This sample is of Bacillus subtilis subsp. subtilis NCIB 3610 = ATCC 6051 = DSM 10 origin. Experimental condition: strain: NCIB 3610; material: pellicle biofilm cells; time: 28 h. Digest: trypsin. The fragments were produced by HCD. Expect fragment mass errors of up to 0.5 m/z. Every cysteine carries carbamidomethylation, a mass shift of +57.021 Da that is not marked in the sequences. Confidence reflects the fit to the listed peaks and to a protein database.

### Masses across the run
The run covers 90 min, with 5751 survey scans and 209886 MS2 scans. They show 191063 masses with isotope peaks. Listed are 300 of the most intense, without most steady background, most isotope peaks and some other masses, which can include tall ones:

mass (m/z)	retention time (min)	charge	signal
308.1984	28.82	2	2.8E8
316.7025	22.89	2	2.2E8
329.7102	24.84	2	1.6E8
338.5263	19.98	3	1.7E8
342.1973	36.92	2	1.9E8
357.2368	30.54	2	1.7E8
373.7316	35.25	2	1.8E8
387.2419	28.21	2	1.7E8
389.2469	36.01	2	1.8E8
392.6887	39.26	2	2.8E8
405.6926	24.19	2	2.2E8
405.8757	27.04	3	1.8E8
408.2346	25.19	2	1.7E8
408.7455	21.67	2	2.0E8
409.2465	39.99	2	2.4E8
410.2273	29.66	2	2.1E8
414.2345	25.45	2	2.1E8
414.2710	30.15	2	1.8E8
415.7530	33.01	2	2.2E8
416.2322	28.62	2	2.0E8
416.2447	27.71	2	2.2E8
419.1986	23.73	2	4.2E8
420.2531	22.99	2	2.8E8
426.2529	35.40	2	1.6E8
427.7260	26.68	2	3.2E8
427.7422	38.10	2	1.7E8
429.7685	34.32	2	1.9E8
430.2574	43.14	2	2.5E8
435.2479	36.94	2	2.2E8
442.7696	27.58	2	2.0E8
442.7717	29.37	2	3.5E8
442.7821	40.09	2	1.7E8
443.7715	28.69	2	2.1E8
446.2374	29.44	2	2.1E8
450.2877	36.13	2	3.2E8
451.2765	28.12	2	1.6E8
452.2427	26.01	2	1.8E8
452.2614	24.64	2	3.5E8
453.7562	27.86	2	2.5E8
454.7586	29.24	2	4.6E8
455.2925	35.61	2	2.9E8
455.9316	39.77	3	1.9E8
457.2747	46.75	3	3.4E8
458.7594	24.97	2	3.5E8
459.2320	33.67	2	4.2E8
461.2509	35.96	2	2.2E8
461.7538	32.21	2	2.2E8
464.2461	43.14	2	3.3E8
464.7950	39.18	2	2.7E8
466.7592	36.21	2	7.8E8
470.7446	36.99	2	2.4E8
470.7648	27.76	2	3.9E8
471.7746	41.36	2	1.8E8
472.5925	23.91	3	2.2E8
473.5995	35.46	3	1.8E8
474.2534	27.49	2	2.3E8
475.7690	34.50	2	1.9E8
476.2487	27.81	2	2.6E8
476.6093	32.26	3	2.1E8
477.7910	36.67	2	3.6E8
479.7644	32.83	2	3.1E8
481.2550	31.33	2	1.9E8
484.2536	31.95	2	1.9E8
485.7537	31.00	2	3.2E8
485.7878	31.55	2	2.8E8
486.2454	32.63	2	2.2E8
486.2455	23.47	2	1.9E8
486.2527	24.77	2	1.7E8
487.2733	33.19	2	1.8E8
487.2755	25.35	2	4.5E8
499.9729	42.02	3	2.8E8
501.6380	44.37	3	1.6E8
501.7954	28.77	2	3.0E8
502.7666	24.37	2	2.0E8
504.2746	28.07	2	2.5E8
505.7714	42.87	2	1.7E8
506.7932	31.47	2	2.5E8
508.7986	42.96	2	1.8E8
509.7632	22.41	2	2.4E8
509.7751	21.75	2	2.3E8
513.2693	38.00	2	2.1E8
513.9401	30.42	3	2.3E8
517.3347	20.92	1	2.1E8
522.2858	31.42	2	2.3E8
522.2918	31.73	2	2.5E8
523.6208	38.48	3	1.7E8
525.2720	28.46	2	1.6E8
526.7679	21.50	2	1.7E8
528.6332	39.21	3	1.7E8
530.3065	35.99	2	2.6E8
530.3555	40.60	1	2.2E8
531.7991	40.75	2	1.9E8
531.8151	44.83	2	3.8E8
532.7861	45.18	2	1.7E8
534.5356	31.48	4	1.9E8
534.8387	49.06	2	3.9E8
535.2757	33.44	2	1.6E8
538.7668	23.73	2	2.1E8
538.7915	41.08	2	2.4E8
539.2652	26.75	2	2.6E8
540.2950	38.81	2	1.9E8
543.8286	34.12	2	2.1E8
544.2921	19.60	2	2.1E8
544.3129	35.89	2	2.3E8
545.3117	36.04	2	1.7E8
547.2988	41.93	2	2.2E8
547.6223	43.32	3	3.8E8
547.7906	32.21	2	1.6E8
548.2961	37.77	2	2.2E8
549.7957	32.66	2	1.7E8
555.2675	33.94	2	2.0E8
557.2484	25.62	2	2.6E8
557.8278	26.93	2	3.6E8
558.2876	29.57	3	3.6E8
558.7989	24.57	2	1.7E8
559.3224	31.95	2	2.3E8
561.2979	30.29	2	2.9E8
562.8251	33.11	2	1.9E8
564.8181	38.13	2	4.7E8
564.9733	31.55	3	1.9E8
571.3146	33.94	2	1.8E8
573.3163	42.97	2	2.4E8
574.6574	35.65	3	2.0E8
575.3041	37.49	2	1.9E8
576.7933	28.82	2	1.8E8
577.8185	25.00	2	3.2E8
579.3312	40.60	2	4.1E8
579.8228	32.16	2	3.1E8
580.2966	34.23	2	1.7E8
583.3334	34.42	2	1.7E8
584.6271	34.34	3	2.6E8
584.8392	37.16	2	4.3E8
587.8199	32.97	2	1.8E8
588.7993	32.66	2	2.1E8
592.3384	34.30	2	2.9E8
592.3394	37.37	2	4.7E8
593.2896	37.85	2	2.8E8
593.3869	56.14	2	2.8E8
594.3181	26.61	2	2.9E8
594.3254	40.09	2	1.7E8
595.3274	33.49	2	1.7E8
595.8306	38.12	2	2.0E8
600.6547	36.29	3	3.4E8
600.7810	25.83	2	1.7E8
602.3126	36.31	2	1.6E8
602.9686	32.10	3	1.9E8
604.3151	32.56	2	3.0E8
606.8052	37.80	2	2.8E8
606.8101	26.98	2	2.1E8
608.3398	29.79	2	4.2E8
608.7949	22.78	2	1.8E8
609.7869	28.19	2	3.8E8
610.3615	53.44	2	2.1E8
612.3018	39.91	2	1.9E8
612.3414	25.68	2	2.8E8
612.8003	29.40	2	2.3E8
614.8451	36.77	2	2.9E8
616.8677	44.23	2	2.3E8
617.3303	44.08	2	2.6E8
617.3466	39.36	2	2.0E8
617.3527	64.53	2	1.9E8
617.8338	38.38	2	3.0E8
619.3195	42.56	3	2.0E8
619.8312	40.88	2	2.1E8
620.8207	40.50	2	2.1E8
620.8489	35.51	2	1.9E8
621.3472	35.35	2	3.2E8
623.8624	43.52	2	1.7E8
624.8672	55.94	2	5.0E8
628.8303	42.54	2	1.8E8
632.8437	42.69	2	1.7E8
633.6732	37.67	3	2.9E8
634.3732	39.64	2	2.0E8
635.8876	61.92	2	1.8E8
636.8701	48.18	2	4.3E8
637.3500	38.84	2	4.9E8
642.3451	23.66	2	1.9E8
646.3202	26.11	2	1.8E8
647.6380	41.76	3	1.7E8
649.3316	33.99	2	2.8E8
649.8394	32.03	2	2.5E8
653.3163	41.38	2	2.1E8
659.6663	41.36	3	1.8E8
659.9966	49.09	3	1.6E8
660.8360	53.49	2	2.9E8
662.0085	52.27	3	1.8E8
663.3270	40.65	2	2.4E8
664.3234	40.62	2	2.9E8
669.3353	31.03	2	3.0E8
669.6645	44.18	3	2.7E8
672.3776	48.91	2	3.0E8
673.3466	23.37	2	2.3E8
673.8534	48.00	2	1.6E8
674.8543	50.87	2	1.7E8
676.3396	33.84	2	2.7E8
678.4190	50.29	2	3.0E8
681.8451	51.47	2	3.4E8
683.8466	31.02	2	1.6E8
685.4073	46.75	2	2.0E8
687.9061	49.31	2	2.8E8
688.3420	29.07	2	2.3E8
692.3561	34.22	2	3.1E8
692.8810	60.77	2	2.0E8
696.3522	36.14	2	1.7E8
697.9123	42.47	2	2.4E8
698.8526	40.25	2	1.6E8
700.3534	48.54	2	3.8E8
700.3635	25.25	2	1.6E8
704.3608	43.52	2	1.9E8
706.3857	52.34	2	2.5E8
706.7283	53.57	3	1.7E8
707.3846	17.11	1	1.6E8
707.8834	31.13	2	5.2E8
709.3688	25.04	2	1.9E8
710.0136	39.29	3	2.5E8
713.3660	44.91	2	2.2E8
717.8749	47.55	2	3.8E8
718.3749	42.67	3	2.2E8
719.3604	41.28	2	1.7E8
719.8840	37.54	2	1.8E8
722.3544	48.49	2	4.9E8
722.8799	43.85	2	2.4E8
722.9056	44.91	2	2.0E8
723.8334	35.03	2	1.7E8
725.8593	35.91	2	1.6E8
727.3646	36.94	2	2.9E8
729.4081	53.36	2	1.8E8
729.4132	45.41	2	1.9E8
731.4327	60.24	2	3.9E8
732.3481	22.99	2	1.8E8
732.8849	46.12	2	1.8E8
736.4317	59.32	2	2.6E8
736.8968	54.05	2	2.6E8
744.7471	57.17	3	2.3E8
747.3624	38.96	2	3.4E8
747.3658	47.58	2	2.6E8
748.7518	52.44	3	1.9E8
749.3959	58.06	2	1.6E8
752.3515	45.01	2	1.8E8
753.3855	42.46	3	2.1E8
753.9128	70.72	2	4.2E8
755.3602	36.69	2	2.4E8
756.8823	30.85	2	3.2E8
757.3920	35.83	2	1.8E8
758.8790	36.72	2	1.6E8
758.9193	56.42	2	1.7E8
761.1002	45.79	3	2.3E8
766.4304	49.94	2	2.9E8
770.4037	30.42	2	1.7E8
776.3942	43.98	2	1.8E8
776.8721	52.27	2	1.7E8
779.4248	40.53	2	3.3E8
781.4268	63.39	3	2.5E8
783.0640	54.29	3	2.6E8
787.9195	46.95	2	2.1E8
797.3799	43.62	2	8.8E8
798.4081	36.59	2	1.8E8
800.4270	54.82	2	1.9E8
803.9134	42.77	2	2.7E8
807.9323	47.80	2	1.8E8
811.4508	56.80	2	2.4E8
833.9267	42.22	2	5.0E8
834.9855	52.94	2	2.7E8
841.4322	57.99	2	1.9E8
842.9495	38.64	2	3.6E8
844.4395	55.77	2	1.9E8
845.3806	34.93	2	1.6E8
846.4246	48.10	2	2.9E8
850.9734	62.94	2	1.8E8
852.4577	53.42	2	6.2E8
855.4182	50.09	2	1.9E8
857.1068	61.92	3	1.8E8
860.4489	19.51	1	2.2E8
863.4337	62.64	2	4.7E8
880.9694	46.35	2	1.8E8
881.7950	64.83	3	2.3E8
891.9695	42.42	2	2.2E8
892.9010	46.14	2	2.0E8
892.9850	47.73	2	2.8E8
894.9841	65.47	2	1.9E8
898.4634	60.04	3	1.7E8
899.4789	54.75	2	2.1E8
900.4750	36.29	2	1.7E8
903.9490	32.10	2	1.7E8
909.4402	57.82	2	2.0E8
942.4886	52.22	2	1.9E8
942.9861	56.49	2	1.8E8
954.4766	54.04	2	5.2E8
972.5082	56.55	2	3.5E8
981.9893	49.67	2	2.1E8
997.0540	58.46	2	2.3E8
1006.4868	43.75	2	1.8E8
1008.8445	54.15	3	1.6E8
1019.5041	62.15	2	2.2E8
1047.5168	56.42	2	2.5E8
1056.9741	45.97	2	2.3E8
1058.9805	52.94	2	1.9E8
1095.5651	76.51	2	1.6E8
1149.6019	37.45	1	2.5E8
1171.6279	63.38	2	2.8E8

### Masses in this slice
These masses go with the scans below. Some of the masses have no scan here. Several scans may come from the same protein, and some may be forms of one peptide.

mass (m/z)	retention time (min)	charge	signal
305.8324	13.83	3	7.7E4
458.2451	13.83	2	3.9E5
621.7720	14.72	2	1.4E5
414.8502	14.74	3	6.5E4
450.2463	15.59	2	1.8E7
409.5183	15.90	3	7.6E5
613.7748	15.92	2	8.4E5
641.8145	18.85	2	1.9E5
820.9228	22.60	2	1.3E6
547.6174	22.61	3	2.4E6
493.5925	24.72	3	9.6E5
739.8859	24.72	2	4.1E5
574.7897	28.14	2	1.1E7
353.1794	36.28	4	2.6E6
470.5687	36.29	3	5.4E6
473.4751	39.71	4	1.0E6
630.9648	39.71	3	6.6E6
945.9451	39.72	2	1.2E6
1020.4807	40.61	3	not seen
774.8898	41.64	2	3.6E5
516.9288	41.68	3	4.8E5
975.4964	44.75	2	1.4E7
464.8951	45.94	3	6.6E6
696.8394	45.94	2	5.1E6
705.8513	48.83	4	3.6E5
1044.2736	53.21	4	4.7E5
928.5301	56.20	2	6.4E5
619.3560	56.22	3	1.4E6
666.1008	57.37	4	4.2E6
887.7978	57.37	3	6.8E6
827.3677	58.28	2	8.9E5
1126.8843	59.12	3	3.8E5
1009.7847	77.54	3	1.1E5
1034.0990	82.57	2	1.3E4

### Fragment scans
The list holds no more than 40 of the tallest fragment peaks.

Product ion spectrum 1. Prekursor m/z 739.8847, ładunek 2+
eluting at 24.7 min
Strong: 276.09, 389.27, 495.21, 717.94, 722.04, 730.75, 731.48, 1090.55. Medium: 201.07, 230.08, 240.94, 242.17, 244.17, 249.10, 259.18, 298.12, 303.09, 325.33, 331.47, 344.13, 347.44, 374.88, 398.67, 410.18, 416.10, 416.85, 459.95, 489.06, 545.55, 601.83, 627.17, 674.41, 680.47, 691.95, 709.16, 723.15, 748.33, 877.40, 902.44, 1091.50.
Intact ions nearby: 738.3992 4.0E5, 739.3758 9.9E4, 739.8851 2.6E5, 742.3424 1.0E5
Ions assigned:
276.09 → y_2 +TR
389.27 → y_3 +I
748.33 → y_6 +MID
374.88 → y_6++
877.40 → y_7 +E
1090.55 → b_9
303.09 → a_3
730.75 → parent-H2O++
1091.50 → b_9 iso1
Match: TTKRDEMIDITR
How sure: very likely, 90%

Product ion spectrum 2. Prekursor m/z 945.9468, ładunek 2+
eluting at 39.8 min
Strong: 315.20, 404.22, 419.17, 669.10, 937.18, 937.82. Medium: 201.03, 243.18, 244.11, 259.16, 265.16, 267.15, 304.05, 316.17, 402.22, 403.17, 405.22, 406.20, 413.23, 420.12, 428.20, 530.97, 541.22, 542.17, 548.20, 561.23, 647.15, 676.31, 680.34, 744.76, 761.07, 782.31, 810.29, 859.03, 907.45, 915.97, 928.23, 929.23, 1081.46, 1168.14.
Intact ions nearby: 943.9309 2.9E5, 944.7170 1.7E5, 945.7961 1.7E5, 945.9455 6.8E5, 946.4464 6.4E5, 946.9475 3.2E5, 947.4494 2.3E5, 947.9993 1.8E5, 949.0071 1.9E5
Ions assigned:
403.17 → y_3 +LDR
669.10 → y_5 +HE
1081.46 → y_8 +PWE
541.22 → y_8++
304.05 → b_2 +RF
419.17 → b_3 +D
548.20 → b_4 +E
647.15 → b_5 +V
810.29 → b_6 +Y
907.45 → b_7 +P
680.34 → b_10++ +WEH
744.76 → b_11++ +E
402.22 → b_3-NH3
782.31 → a_6
859.03 → b_13++ or y_13-H2O++
937.18 → parent-H2O++
937.82 → parent-NH3++
420.12 → b_3 iso1
Match: RFDEVYPWEHELDR
How sure: near certain, 99%

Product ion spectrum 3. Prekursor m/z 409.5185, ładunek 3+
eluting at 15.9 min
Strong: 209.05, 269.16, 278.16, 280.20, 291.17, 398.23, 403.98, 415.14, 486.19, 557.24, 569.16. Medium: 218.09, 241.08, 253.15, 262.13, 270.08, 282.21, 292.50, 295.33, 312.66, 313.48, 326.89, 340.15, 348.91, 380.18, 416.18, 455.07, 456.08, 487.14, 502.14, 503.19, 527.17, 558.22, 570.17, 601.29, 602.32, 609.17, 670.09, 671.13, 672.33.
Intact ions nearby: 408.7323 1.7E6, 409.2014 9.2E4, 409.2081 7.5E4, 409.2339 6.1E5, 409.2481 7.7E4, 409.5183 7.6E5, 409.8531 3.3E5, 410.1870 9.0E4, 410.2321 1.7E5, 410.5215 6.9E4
Ions assigned:
278.16 → y_2 +MK
415.14 → y_3 +H
486.19 → y_4 +A
557.24 → y_5 +A
269.16 → b_2 +HM
455.07 → b_4 +EG
569.16 → b_5 +N
670.09 → b_6 +T
380.18 → b_3-H2O
241.08 → a_2
487.14 → y_4 iso1
570.17 → b_5 iso1
Match: HMEGNTAAHMK
How sure: near certain, 99%

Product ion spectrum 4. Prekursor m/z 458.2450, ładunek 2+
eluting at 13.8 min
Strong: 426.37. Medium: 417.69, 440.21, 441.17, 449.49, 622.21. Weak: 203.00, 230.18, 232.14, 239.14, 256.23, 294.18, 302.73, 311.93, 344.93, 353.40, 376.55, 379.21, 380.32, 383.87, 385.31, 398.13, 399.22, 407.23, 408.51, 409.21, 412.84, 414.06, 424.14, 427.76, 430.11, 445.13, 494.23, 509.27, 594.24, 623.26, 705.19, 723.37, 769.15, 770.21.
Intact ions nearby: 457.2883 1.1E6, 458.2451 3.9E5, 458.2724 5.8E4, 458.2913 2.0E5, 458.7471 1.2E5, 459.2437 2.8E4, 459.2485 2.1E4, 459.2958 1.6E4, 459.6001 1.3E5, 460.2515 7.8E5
Ions assigned:
509.27 → y_4
407.23 → b_3 +RHL
494.23 → b_4 +S
379.21 → a_3
311.93 → y_5++ or b_5++
622.21 → y_5 or b_5
449.49 → parent-H2O++
Match: RHLSQM(ox)K
How sure: near certain, 99%

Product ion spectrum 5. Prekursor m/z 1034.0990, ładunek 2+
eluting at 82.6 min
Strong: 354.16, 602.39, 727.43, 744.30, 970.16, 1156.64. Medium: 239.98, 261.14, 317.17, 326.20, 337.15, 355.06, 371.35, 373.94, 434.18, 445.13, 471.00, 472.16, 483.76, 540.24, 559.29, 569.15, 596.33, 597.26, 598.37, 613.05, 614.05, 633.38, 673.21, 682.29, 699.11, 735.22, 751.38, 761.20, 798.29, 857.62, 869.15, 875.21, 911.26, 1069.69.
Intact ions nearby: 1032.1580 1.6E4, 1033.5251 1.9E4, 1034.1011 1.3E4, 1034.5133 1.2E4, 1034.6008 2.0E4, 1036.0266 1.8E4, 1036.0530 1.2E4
Ions assigned: no assignments
Match: none found

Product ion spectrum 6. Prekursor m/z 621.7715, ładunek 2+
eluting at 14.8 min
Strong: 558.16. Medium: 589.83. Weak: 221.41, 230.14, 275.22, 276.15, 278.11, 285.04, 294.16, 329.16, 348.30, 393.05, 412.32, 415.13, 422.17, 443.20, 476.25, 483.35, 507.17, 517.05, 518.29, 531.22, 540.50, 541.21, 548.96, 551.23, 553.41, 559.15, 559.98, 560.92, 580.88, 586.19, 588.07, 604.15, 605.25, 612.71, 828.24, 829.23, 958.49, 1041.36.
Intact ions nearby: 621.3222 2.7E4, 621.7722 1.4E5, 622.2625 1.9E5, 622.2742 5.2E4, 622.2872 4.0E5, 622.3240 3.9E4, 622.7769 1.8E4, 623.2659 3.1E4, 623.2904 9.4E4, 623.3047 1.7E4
Against scan 3, the neutral mass is about 15.99 Da heavier. Recurring here: scan 3's y_2 and y_3. Shifted by that mass: that scan's b_2 to 285.04.
Ions assigned:
278.11 → y_2 +MK
415.13 → y_3 +H
958.49 → y_9
553.41 → y_10++ +M(ox)
285.04 → b_2 +HM(ox)
828.24 → b_8
443.20 → a_4
612.71 → parent-H2O++
829.23 → b_8 iso1
Match: HM(ox)EGNTAAHMK
How sure: very likely, 90%

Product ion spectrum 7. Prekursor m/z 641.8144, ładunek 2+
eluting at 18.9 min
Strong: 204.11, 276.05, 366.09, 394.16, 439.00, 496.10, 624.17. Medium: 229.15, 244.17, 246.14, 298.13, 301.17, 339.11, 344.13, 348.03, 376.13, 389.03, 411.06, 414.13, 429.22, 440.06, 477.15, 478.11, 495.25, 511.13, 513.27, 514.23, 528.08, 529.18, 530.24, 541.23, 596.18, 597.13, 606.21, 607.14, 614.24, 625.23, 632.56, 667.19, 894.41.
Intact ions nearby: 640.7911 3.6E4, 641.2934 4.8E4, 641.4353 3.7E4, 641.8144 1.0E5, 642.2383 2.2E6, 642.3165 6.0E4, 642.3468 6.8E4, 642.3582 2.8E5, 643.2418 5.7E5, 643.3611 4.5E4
Ions assigned:
530.24 → y_5
667.19 → y_6 +H
894.41 → y_8 +VQ
276.05 → b_2 +DC
389.03 → b_3 +I
244.17 → y_2-NH3
344.13 → y_3-H2O
513.27 → y_5-NH3
632.56 → parent-H2O++
Match: DCIVQHPATNK
How sure: very likely, 90%

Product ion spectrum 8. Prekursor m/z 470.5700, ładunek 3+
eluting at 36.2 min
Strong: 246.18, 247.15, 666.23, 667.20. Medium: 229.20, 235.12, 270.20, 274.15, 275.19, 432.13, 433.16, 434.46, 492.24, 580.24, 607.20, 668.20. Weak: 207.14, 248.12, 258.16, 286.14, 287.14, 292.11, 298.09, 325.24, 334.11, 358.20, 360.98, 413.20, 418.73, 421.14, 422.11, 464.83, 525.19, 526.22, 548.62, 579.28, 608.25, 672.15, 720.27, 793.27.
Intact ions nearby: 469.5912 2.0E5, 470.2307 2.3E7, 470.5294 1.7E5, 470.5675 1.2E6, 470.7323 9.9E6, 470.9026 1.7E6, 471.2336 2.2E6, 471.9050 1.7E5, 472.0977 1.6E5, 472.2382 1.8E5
Ions assigned:
413.20 → y_3 +HEK
207.14 → y_3++
607.20 → y_5 +GH
720.27 → y_6 +I
360.98 → y_6++
434.46 → y_7++ +F
492.24 → y_8++ +D
548.62 → y_9++ +I
258.16 → y_2-H2O
298.09 → b_2-NH3
525.19 → b_4-H2O
287.14 → a_2
464.83 → parent-H2O+++
608.25 → y_5 iso1
Match: QWIDFIGHHEK
How sure: near certain, 99%

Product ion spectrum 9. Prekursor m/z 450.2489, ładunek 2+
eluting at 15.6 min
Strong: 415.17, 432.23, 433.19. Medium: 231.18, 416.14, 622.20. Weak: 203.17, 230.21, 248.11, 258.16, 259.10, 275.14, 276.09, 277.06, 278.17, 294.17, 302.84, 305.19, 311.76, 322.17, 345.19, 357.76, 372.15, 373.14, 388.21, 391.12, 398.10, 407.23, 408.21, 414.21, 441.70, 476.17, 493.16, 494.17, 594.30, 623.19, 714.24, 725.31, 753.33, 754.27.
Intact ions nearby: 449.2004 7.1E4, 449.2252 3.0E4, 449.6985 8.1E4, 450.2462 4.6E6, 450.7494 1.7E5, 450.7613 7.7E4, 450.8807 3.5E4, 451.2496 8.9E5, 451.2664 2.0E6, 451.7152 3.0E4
Relative to scan 4, the neutral mass is about 15.99 Da lighter. Shared peaks include that scan's b_3 and b_4. Shifted by that mass: scan 4's y_4 to 493.16.
Ions assigned:
278.17 → y_2 +MK
493.16 → y_4 +SQ
372.15 → y_6++ +HL
294.17 → b_2 +RH
407.23 → b_3 +L
494.17 → b_4 +S
622.20 → b_5 +Q
753.33 → b_6 +M
388.21 → y_3-H2O
276.09 → b_2-H2O
594.30 → a_5
623.19 → b_5 iso1
754.27 → b_6 iso1
Match: RHLSQMK
How sure: near certain, 98%

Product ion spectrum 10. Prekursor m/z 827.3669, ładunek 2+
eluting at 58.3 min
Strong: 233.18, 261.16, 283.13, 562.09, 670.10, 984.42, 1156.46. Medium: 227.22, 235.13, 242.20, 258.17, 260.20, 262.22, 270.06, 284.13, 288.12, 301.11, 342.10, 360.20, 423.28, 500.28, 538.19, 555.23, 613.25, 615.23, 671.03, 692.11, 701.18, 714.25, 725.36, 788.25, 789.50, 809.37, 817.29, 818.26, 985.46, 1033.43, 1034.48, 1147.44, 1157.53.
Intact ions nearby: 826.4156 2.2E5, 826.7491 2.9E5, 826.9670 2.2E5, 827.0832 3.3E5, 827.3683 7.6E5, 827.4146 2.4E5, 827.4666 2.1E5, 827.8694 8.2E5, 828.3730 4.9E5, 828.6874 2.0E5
Ions assigned: no assignments
Match: no peptide assigned

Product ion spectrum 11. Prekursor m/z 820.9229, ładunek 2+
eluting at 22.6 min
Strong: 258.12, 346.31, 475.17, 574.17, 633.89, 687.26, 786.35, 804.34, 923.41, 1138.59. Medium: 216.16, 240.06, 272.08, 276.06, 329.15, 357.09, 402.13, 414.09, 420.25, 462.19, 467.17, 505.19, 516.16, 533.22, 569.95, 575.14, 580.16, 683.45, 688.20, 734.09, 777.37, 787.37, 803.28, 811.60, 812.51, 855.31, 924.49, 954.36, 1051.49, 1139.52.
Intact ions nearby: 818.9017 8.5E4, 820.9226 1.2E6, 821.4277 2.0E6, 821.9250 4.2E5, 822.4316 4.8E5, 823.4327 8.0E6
Ions assigned:
475.17 → y_4
574.17 → y_5 +V
687.26 → y_6 +I
786.35 → y_7 +V
923.41 → y_8 +H
462.19 → y_8++
1051.49 → y_9 +Q
1138.59 → y_10 +S
569.95 → y_10++
633.89 → y_12++ +GA
683.45 → y_13++ +V
777.37 → y_15++ +ST
276.06 → b_3 +SST
855.31 → b_9
954.36 → b_10 +V
329.15 → y_3-NH3
258.12 → b_3-H2O
357.09 → b_4-H2O
414.09 → b_5-H2O
734.09 → y_14++ or b_15++
575.14 → y_5 iso1
688.20 → y_6 iso1
787.37 → y_7 iso1
924.49 → y_8 iso1
1139.52 → y_10 iso1
Match: SSTVGASQHVIVENGR
How sure: near certain, 99%

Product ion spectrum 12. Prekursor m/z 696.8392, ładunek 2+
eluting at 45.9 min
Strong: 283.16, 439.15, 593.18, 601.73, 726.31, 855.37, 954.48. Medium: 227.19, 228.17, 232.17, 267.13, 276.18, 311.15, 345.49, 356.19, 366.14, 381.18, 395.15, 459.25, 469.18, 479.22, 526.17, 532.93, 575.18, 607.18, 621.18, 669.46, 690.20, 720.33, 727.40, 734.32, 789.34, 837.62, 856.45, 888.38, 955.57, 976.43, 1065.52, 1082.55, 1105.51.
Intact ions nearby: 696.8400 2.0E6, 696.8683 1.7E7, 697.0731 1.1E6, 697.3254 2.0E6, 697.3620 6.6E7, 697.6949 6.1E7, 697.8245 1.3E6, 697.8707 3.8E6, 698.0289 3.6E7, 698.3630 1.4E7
Ions assigned:
276.18 → y_2 +EK
607.18 → y_5 +GHH
720.33 → y_6 +I
526.17 → b_4
395.15 → y_3-H2O
Match: (pyro)-QWIDFIGHHEK
How sure: very likely, 90%

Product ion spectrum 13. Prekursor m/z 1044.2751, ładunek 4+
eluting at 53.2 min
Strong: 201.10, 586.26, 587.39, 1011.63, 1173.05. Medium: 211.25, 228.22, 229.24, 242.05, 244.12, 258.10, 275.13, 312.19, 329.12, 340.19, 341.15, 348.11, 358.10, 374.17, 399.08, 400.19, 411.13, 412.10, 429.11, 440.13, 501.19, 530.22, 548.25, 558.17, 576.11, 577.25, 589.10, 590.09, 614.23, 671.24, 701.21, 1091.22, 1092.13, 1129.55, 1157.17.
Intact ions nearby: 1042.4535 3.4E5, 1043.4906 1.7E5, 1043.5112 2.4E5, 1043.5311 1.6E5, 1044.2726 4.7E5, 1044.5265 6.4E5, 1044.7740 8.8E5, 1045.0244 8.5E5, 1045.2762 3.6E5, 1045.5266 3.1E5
Ions assigned:
275.13 → y_2 +KK
374.17 → y_3 +V
586.26 → y_5 +PD
701.21 → y_6 +D
1129.55 → y_10
1091.22 → y_20++
1173.05 → y_21++ +Y
358.10 → b_3 +EVE
429.11 → b_4 +A
576.11 → b_5 +F
258.10 → y_2-NH3
411.13 → b_4-H2O
558.17 → b_5-H2O
671.24 → b_6-H2O
201.10 → a_2
548.25 → a_5
587.39 → y_5 iso1
Match: EVEAFLQETGITSGAALIYCPHTTAGITINENADPDVKK
How sure: toss-up, 45%
Could also be: EVEAFLQETGLTSGAALIYCPHTTAGITINENADPDVKK, toss-up, 45%

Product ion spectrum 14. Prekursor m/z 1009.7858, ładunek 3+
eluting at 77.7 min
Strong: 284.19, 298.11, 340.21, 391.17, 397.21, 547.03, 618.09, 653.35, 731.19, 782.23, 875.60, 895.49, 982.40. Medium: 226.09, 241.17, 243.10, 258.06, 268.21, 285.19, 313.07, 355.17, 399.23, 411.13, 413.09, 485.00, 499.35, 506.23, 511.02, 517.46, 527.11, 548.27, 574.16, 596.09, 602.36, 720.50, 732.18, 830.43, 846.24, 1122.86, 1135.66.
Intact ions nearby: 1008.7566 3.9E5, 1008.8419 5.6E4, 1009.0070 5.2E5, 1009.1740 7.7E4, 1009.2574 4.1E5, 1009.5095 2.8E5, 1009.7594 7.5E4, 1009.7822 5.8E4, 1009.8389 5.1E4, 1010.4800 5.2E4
Ions assigned: no assignments
Match: no confident match

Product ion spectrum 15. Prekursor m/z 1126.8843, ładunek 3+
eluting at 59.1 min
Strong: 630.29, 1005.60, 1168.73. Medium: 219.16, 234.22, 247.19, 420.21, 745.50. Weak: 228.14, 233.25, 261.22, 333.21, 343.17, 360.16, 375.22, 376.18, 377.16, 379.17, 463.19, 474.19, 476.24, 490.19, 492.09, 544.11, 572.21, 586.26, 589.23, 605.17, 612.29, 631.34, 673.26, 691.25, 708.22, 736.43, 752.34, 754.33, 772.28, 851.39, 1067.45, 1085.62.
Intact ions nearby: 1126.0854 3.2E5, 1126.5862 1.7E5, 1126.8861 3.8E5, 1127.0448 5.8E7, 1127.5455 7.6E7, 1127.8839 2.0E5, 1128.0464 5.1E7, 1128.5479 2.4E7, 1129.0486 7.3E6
Ions assigned: no assignments
Match: no reliable match

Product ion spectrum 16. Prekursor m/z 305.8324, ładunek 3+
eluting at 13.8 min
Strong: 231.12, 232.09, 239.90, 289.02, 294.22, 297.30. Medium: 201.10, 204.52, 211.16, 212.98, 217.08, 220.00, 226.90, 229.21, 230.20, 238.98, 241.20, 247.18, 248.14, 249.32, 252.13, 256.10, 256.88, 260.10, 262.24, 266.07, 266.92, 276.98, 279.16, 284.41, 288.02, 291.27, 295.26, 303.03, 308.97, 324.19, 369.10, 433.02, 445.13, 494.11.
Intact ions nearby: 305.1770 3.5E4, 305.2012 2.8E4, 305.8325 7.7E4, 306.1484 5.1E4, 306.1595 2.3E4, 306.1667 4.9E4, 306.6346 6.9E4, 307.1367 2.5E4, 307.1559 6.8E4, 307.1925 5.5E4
Ions assigned:
294.22 → y_2 or b_2
Match: RHLSQM(ox)K
How sure: likely, 65%

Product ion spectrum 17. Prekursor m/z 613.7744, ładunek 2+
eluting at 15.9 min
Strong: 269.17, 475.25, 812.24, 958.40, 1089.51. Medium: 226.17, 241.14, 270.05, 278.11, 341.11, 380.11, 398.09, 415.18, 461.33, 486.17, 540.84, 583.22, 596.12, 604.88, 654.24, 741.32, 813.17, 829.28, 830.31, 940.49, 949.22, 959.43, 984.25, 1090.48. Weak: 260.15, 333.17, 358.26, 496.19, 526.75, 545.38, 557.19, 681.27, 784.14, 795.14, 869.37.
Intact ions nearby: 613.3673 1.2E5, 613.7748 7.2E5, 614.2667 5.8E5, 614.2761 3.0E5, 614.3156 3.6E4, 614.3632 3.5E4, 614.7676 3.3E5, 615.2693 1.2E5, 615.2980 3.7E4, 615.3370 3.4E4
Same neutral mass as scan 3, in a different charge state and at about the same time. Shared peaks include that scan's b_2, y_2, y_3, y_4 and y_5.
Ions assigned:
278.11 → y_2 +MK
415.18 → y_3 +H
486.17 → y_4 +A
557.19 → y_5 +A
829.28 → y_8 +GNT
958.40 → y_9 +E
1089.51 → y_10 +M
545.38 → y_10++
269.17 → b_2 +HM
398.09 → b_3 +E
741.32 → b_7
812.24 → b_8 +A
949.22 → b_9 +H
475.25 → b_9++
540.84 → b_10++ +M
260.15 → y_2-H2O
940.49 → y_9-H2O
380.11 → b_3-H2O
795.14 → b_8-NH3
241.14 → a_2
604.88 → parent-H2O++
813.17 → b_8 iso1
830.31 → y_8 iso1
959.43 → y_9 iso1
1090.48 → y_10 iso1
Match: HMEGNTAAHMK
How sure: near certain, 99%

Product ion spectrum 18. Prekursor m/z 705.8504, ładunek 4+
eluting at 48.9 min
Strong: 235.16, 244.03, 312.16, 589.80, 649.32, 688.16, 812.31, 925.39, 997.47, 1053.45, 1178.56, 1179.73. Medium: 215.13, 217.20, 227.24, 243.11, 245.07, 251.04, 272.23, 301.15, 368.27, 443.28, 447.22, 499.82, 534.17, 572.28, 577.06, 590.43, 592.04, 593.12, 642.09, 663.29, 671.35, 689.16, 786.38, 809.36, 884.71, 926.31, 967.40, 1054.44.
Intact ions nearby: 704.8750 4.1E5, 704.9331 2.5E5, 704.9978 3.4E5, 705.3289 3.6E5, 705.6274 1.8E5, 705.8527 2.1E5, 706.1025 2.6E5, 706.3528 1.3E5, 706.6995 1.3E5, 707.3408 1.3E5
Ions assigned:
1178.56 → y_11
663.29 → y_12++ +F
786.38 → y_14++ +DM
884.71 → y_16++ +PV
534.17 → b_4
649.32 → b_5 +D
812.31 → b_6 +Y
925.39 → b_7 +I
1053.45 → b_8 +Q
251.04 → a_2
926.31 → b_7 iso1
1054.44 → b_8 iso1
1179.73 → y_11 iso1
Match: DYRVDYIQPVDMFPQTAHVEAVAR
How sure: very likely, 90%

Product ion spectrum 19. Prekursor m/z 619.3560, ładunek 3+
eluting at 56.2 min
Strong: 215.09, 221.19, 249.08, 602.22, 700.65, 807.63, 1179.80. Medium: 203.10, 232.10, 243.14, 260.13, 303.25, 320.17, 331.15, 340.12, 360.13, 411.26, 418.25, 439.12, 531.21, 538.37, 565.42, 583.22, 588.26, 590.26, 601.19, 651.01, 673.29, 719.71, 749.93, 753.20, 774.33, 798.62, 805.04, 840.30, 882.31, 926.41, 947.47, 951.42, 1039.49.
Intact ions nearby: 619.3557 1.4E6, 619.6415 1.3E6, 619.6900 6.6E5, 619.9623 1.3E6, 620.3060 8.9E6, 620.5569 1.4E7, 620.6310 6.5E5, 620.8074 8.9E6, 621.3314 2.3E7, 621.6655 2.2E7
Ions assigned:
260.13 → y_2 +LK
418.25 → y_4 +AS
531.21 → y_5 +I
602.22 → y_6 +A
673.29 → y_7 +A
774.33 → y_8 +T
651.01 → y_12++
700.65 → y_13++ +V
749.93 → y_14++ +V
807.63 → y_15++ +D
719.71 → b_13++
340.12 → b_3-H2O
439.12 → b_4-H2O
951.42 → b_8-H2O
583.22 → b_10-H2O++
215.09 → a_2
243.14 → b_2 or y_2-NH3
Match: ELDVVREQLTAAIASLK
How sure: near certain, 99%

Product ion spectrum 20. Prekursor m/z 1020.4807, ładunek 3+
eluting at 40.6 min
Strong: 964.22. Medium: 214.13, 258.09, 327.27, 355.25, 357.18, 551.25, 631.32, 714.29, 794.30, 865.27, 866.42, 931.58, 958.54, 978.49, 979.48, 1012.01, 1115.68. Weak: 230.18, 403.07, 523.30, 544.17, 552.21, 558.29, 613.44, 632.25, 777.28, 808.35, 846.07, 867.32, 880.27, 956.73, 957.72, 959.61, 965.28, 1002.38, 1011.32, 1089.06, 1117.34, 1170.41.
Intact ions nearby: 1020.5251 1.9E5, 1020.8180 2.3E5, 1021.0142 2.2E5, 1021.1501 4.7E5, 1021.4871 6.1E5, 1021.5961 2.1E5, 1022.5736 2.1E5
Ions assigned:
544.17 → y_4
631.32 → y_5 +S
794.30 → y_6 +Y
865.27 → y_7 +A
978.49 → y_8 +L
1115.68 → y_9 +H
558.29 → y_9++
880.27 → y_15++
1170.41 → y_19++
846.07 → y_21+++ +PV
931.58 → y_23+++ +PC
777.28 → y_6-NH3
964.22 → b_17-H2O++ or y_24+++
632.25 → y_5 iso1
979.48 → y_8 iso1
Match: VAPPCPVYEQCGGCQLQHLAYSQQLR
How sure: very likely, 90%

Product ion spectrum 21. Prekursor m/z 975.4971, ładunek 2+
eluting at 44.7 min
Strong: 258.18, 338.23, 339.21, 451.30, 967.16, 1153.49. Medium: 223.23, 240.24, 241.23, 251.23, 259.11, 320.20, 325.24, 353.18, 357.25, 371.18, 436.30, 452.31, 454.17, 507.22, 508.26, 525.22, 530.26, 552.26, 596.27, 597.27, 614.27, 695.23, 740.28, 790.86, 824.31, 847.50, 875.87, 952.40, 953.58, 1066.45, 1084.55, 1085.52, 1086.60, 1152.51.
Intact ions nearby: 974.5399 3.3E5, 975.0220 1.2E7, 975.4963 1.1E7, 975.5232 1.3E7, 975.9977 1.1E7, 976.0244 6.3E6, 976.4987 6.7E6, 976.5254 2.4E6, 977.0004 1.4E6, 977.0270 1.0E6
Ions assigned:
451.30 → y_3 +FER
695.23 → y_5 +ED
824.31 → y_6 +E
952.40 → y_7 +K
1152.51 → y_9 +SL
790.86 → y_14++
258.18 → b_2 +EQ
371.18 → b_3 +L
614.27 → b_6 +TAA
353.18 → b_3-H2O
454.17 → b_4-H2O
525.22 → b_5-H2O
596.27 → b_6-H2O
452.31 → y_3 iso1
Match: EQLTAAIASLKEEDFER
How sure: near certain, 99%

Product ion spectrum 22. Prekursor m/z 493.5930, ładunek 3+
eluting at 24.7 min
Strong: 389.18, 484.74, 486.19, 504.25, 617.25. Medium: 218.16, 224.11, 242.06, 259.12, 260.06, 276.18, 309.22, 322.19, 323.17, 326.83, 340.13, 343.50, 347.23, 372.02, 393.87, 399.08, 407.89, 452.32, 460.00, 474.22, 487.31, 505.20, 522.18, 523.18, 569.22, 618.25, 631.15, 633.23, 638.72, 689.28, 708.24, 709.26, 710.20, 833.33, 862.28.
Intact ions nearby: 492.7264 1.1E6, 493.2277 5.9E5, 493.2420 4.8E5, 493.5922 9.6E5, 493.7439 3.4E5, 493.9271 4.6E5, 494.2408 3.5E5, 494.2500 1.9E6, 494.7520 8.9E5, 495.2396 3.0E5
Ions assigned:
276.18 → y_2 +TR
389.18 → y_3 +I
504.25 → y_4 +D
617.25 → y_5 +I
309.22 → y_5++
638.72 → y_10++
689.28 → y_11++ +T
862.28 → b_7
259.12 → y_2-NH3
505.20 → y_4 iso1
618.25 → y_5 iso1
Match: TTKRDEMIDITR
How sure: near certain, 99%

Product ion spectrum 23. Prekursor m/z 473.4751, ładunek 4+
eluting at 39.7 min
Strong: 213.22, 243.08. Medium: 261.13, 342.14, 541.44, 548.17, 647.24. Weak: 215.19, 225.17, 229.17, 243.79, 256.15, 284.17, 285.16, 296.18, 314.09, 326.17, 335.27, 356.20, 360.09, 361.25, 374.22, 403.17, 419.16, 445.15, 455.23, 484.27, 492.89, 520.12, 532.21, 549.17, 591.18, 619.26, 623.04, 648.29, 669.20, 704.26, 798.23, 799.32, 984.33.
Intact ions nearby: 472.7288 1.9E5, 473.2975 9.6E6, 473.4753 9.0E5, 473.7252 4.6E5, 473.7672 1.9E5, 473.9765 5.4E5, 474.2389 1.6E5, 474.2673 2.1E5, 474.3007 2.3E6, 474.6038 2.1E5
Same neutral mass as scan 2, in a different charge state and at about the same time. Shared peaks include that scan's b_3, b_4, b_5, y_3, y_5 and y_8++.
Ions assigned:
403.17 → y_3 +LDR
532.21 → y_4 +E
669.20 → y_5 +H
798.23 → y_6 +E
984.33 → y_7 +W
492.89 → y_7++
541.44 → y_8++ +P
419.16 → b_3 +RFD
548.17 → b_4 +E
647.24 → b_5 +V
619.26 → a_5
549.17 → b_4 iso1
648.29 → b_5 iso1
799.32 → y_6 iso1
Match: RFDEVYPWEHELDR
How sure: very likely, 90%

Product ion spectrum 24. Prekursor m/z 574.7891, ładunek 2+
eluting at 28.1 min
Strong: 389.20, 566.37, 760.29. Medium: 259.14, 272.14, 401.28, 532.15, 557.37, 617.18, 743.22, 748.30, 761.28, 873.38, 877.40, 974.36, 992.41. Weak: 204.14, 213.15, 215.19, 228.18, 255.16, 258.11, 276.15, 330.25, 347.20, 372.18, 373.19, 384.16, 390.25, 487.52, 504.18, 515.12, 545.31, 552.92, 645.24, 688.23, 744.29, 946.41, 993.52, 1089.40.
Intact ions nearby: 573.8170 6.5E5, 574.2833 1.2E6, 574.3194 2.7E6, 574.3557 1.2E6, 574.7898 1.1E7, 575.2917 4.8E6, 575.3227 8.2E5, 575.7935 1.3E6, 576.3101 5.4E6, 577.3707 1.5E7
Against scan 1, the neutral mass is about 330.19 Da lighter. Recurring here: scan 1's y_2, y_3, y_6 and y_7. Shifted by that mass: scan 1's b_9 to 760.29 (b_6 here).
Ions assigned:
276.15 → y_2 +TR
389.20 → y_3 +I
504.18 → y_4 +D
748.30 → y_6 +MI
877.40 → y_7 +E
992.41 → y_8 +D
272.14 → b_2 +RD
401.28 → b_3 +E
532.15 → b_4 +M
645.24 → b_5 +I
760.29 → b_6 +D
873.38 → b_7 +I
974.36 → b_8 +T
258.11 → y_2-H2O
259.14 → y_2-NH3
372.18 → y_3-NH3
255.16 → b_2-NH3
384.16 → b_3-NH3
515.12 → b_4-NH3
743.22 → b_6-NH3
373.19 → a_3
946.41 → a_8
617.18 → y_5 or a_5
390.25 → y_3 iso1
744.29 → b_6-NH3 iso1
761.28 → b_6 iso1
993.52 → y_8 iso1
Match: RDEMIDITR
How sure: near certain, 99%

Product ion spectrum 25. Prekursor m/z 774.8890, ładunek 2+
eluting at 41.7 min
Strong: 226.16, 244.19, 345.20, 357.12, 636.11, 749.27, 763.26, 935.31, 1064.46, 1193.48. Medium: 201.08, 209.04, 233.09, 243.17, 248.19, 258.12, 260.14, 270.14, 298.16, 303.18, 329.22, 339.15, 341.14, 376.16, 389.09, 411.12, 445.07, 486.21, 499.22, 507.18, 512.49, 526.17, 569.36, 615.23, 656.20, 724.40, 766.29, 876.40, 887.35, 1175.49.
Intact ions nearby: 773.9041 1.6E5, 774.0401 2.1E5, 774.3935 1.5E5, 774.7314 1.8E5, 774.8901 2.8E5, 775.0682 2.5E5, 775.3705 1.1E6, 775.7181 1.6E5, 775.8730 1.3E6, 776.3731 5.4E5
Against scan 12, the neutral mass is about 156.10 Da heavier. Shared peaks include that scan's b_4. Shifted by that mass: scan 12's y_5 to 763.26 (y_6 here), y_6 to 876.40 (y_7 here).
Ions assigned:
303.18 → y_2 +KR
569.36 → y_4 +HE
763.26 → y_6 +GH
876.40 → y_7 +I
512.49 → y_8++ +F
298.16 → b_2 +(pyro)-QW
411.12 → b_3 +I
526.17 → b_4 +D
656.20 → b_5-NH3
270.14 → a_2
Match: (pyro)-QWIDFIGHHEKR
How sure: near certain, 99%

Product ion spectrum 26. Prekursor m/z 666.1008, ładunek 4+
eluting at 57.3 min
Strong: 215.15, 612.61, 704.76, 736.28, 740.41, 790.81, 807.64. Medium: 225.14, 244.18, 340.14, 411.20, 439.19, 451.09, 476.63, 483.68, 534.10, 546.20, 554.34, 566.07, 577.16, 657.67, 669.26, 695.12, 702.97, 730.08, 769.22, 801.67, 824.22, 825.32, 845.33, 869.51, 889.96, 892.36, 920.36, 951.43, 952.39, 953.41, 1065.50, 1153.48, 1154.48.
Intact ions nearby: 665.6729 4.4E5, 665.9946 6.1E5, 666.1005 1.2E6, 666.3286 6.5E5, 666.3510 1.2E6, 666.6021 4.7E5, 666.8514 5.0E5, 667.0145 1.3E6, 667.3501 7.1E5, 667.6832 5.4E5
Against scan 21, this peptide measures about 711.39 Da heavier. The peaks in common include that scan's y_3, y_5, y_6, y_7 and y_14++.
Ions assigned:
451.09 → y_3 +FER
566.07 → y_4 +D
695.12 → y_5 +E
824.22 → y_6 +E
952.39 → y_7 +K
1065.50 → y_8 +L
669.26 → y_11++ +IAS
704.76 → y_12++ +A
790.81 → y_14++ +TA
702.97 → y_18+++
225.14 → b_2-H2O
340.14 → b_3-H2O
439.19 → b_4-H2O
951.43 → b_8-H2O
215.15 → a_2
953.41 → y_7 iso1
Match: ELDVVREQLTAAIASLKEEDFER
How sure: near certain, 99%

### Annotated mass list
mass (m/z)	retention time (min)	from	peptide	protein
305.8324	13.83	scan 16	RHLSQM(ox)K (uncertain)	yuaE, if the peptide is right
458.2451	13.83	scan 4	RHLSQM(ox)K	yuaE
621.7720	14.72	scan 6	HM(ox)EGNTAAHMK	yugU
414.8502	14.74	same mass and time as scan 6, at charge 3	HM(ox)EGNTAAHMK	yugU
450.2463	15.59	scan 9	RHLSQMK	yuaE
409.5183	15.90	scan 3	HMEGNTAAHMK	yugU
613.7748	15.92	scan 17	HMEGNTAAHMK	yugU
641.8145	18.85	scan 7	DCIVQHPATNK	yfjO
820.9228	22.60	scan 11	SSTVGASQHVIVENGR	yugU
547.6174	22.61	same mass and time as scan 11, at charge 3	SSTVGASQHVIVENGR	yugU
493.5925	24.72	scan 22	TTKRDEMIDITR	yugU
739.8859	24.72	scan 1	TTKRDEMIDITR	yugU
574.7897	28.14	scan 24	RDEMIDITR	yugU
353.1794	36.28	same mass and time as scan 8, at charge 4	QWIDFIGHHEK	yuaE
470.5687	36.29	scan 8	QWIDFIGHHEK	yuaE
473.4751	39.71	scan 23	RFDEVYPWEHELDR	yugU
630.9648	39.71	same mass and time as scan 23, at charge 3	RFDEVYPWEHELDR	yugU
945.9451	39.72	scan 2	RFDEVYPWEHELDR	yugU
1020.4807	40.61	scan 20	VAPPCPVYEQCGGCQLQHLAYSQQLR	yfjO
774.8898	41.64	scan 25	(pyro)-QWIDFIGHHEKR	yuaE
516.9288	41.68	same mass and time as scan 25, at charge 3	(pyro)-QWIDFIGHHEKR	yuaE
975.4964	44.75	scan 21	EQLTAAIASLKEEDFER	yuaE
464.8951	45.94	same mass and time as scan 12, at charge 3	(pyro)-QWIDFIGHHEK	yuaE
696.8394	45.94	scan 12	(pyro)-QWIDFIGHHEK	yuaE
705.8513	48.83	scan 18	DYRVDYIQPVDMFPQTAHVEAVAR	yfjO
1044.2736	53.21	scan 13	EVEAFLQETGITSGAALIYCPHTTAGITINENADPDVKK (I or L uncertain)	yugU
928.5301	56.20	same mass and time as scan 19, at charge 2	ELDVVREQLTAAIASLK	yuaE
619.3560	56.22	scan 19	ELDVVREQLTAAIASLK	yuaE
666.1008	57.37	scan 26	ELDVVREQLTAAIASLKEEDFER	yuaE
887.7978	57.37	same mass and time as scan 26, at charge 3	ELDVVREQLTAAIASLKEEDFER	yuaE
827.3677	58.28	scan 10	unknown	-
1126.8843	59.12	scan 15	unknown	-
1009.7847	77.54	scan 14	unknown	-
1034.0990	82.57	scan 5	unknown	-

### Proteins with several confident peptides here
- Scans 1, 2, 3, 6, 11, 13, 17, 22, 23 and 24: 6 peptides of UPF0047 protein YugU (yugU, O05243). These scans cover residues 9-59 and 64-104 of its 132 residues.
- Scans 4, 8, 9, 12, 19, 21, 25 and 26: 6 peptides of Uncharacterized protein YuaE (yuaE, O32078). These scans cover residues 100-122 and 136-153 of its 162 residues. Scan 16 may belong here too.
- Scans 7, 18 and 20: 3 peptides of Uncharacterized RNA methyltransferase YfjO (yfjO, O31545). These scans cover residues 78-103, 171-181 and 436-459 of its 466 residues.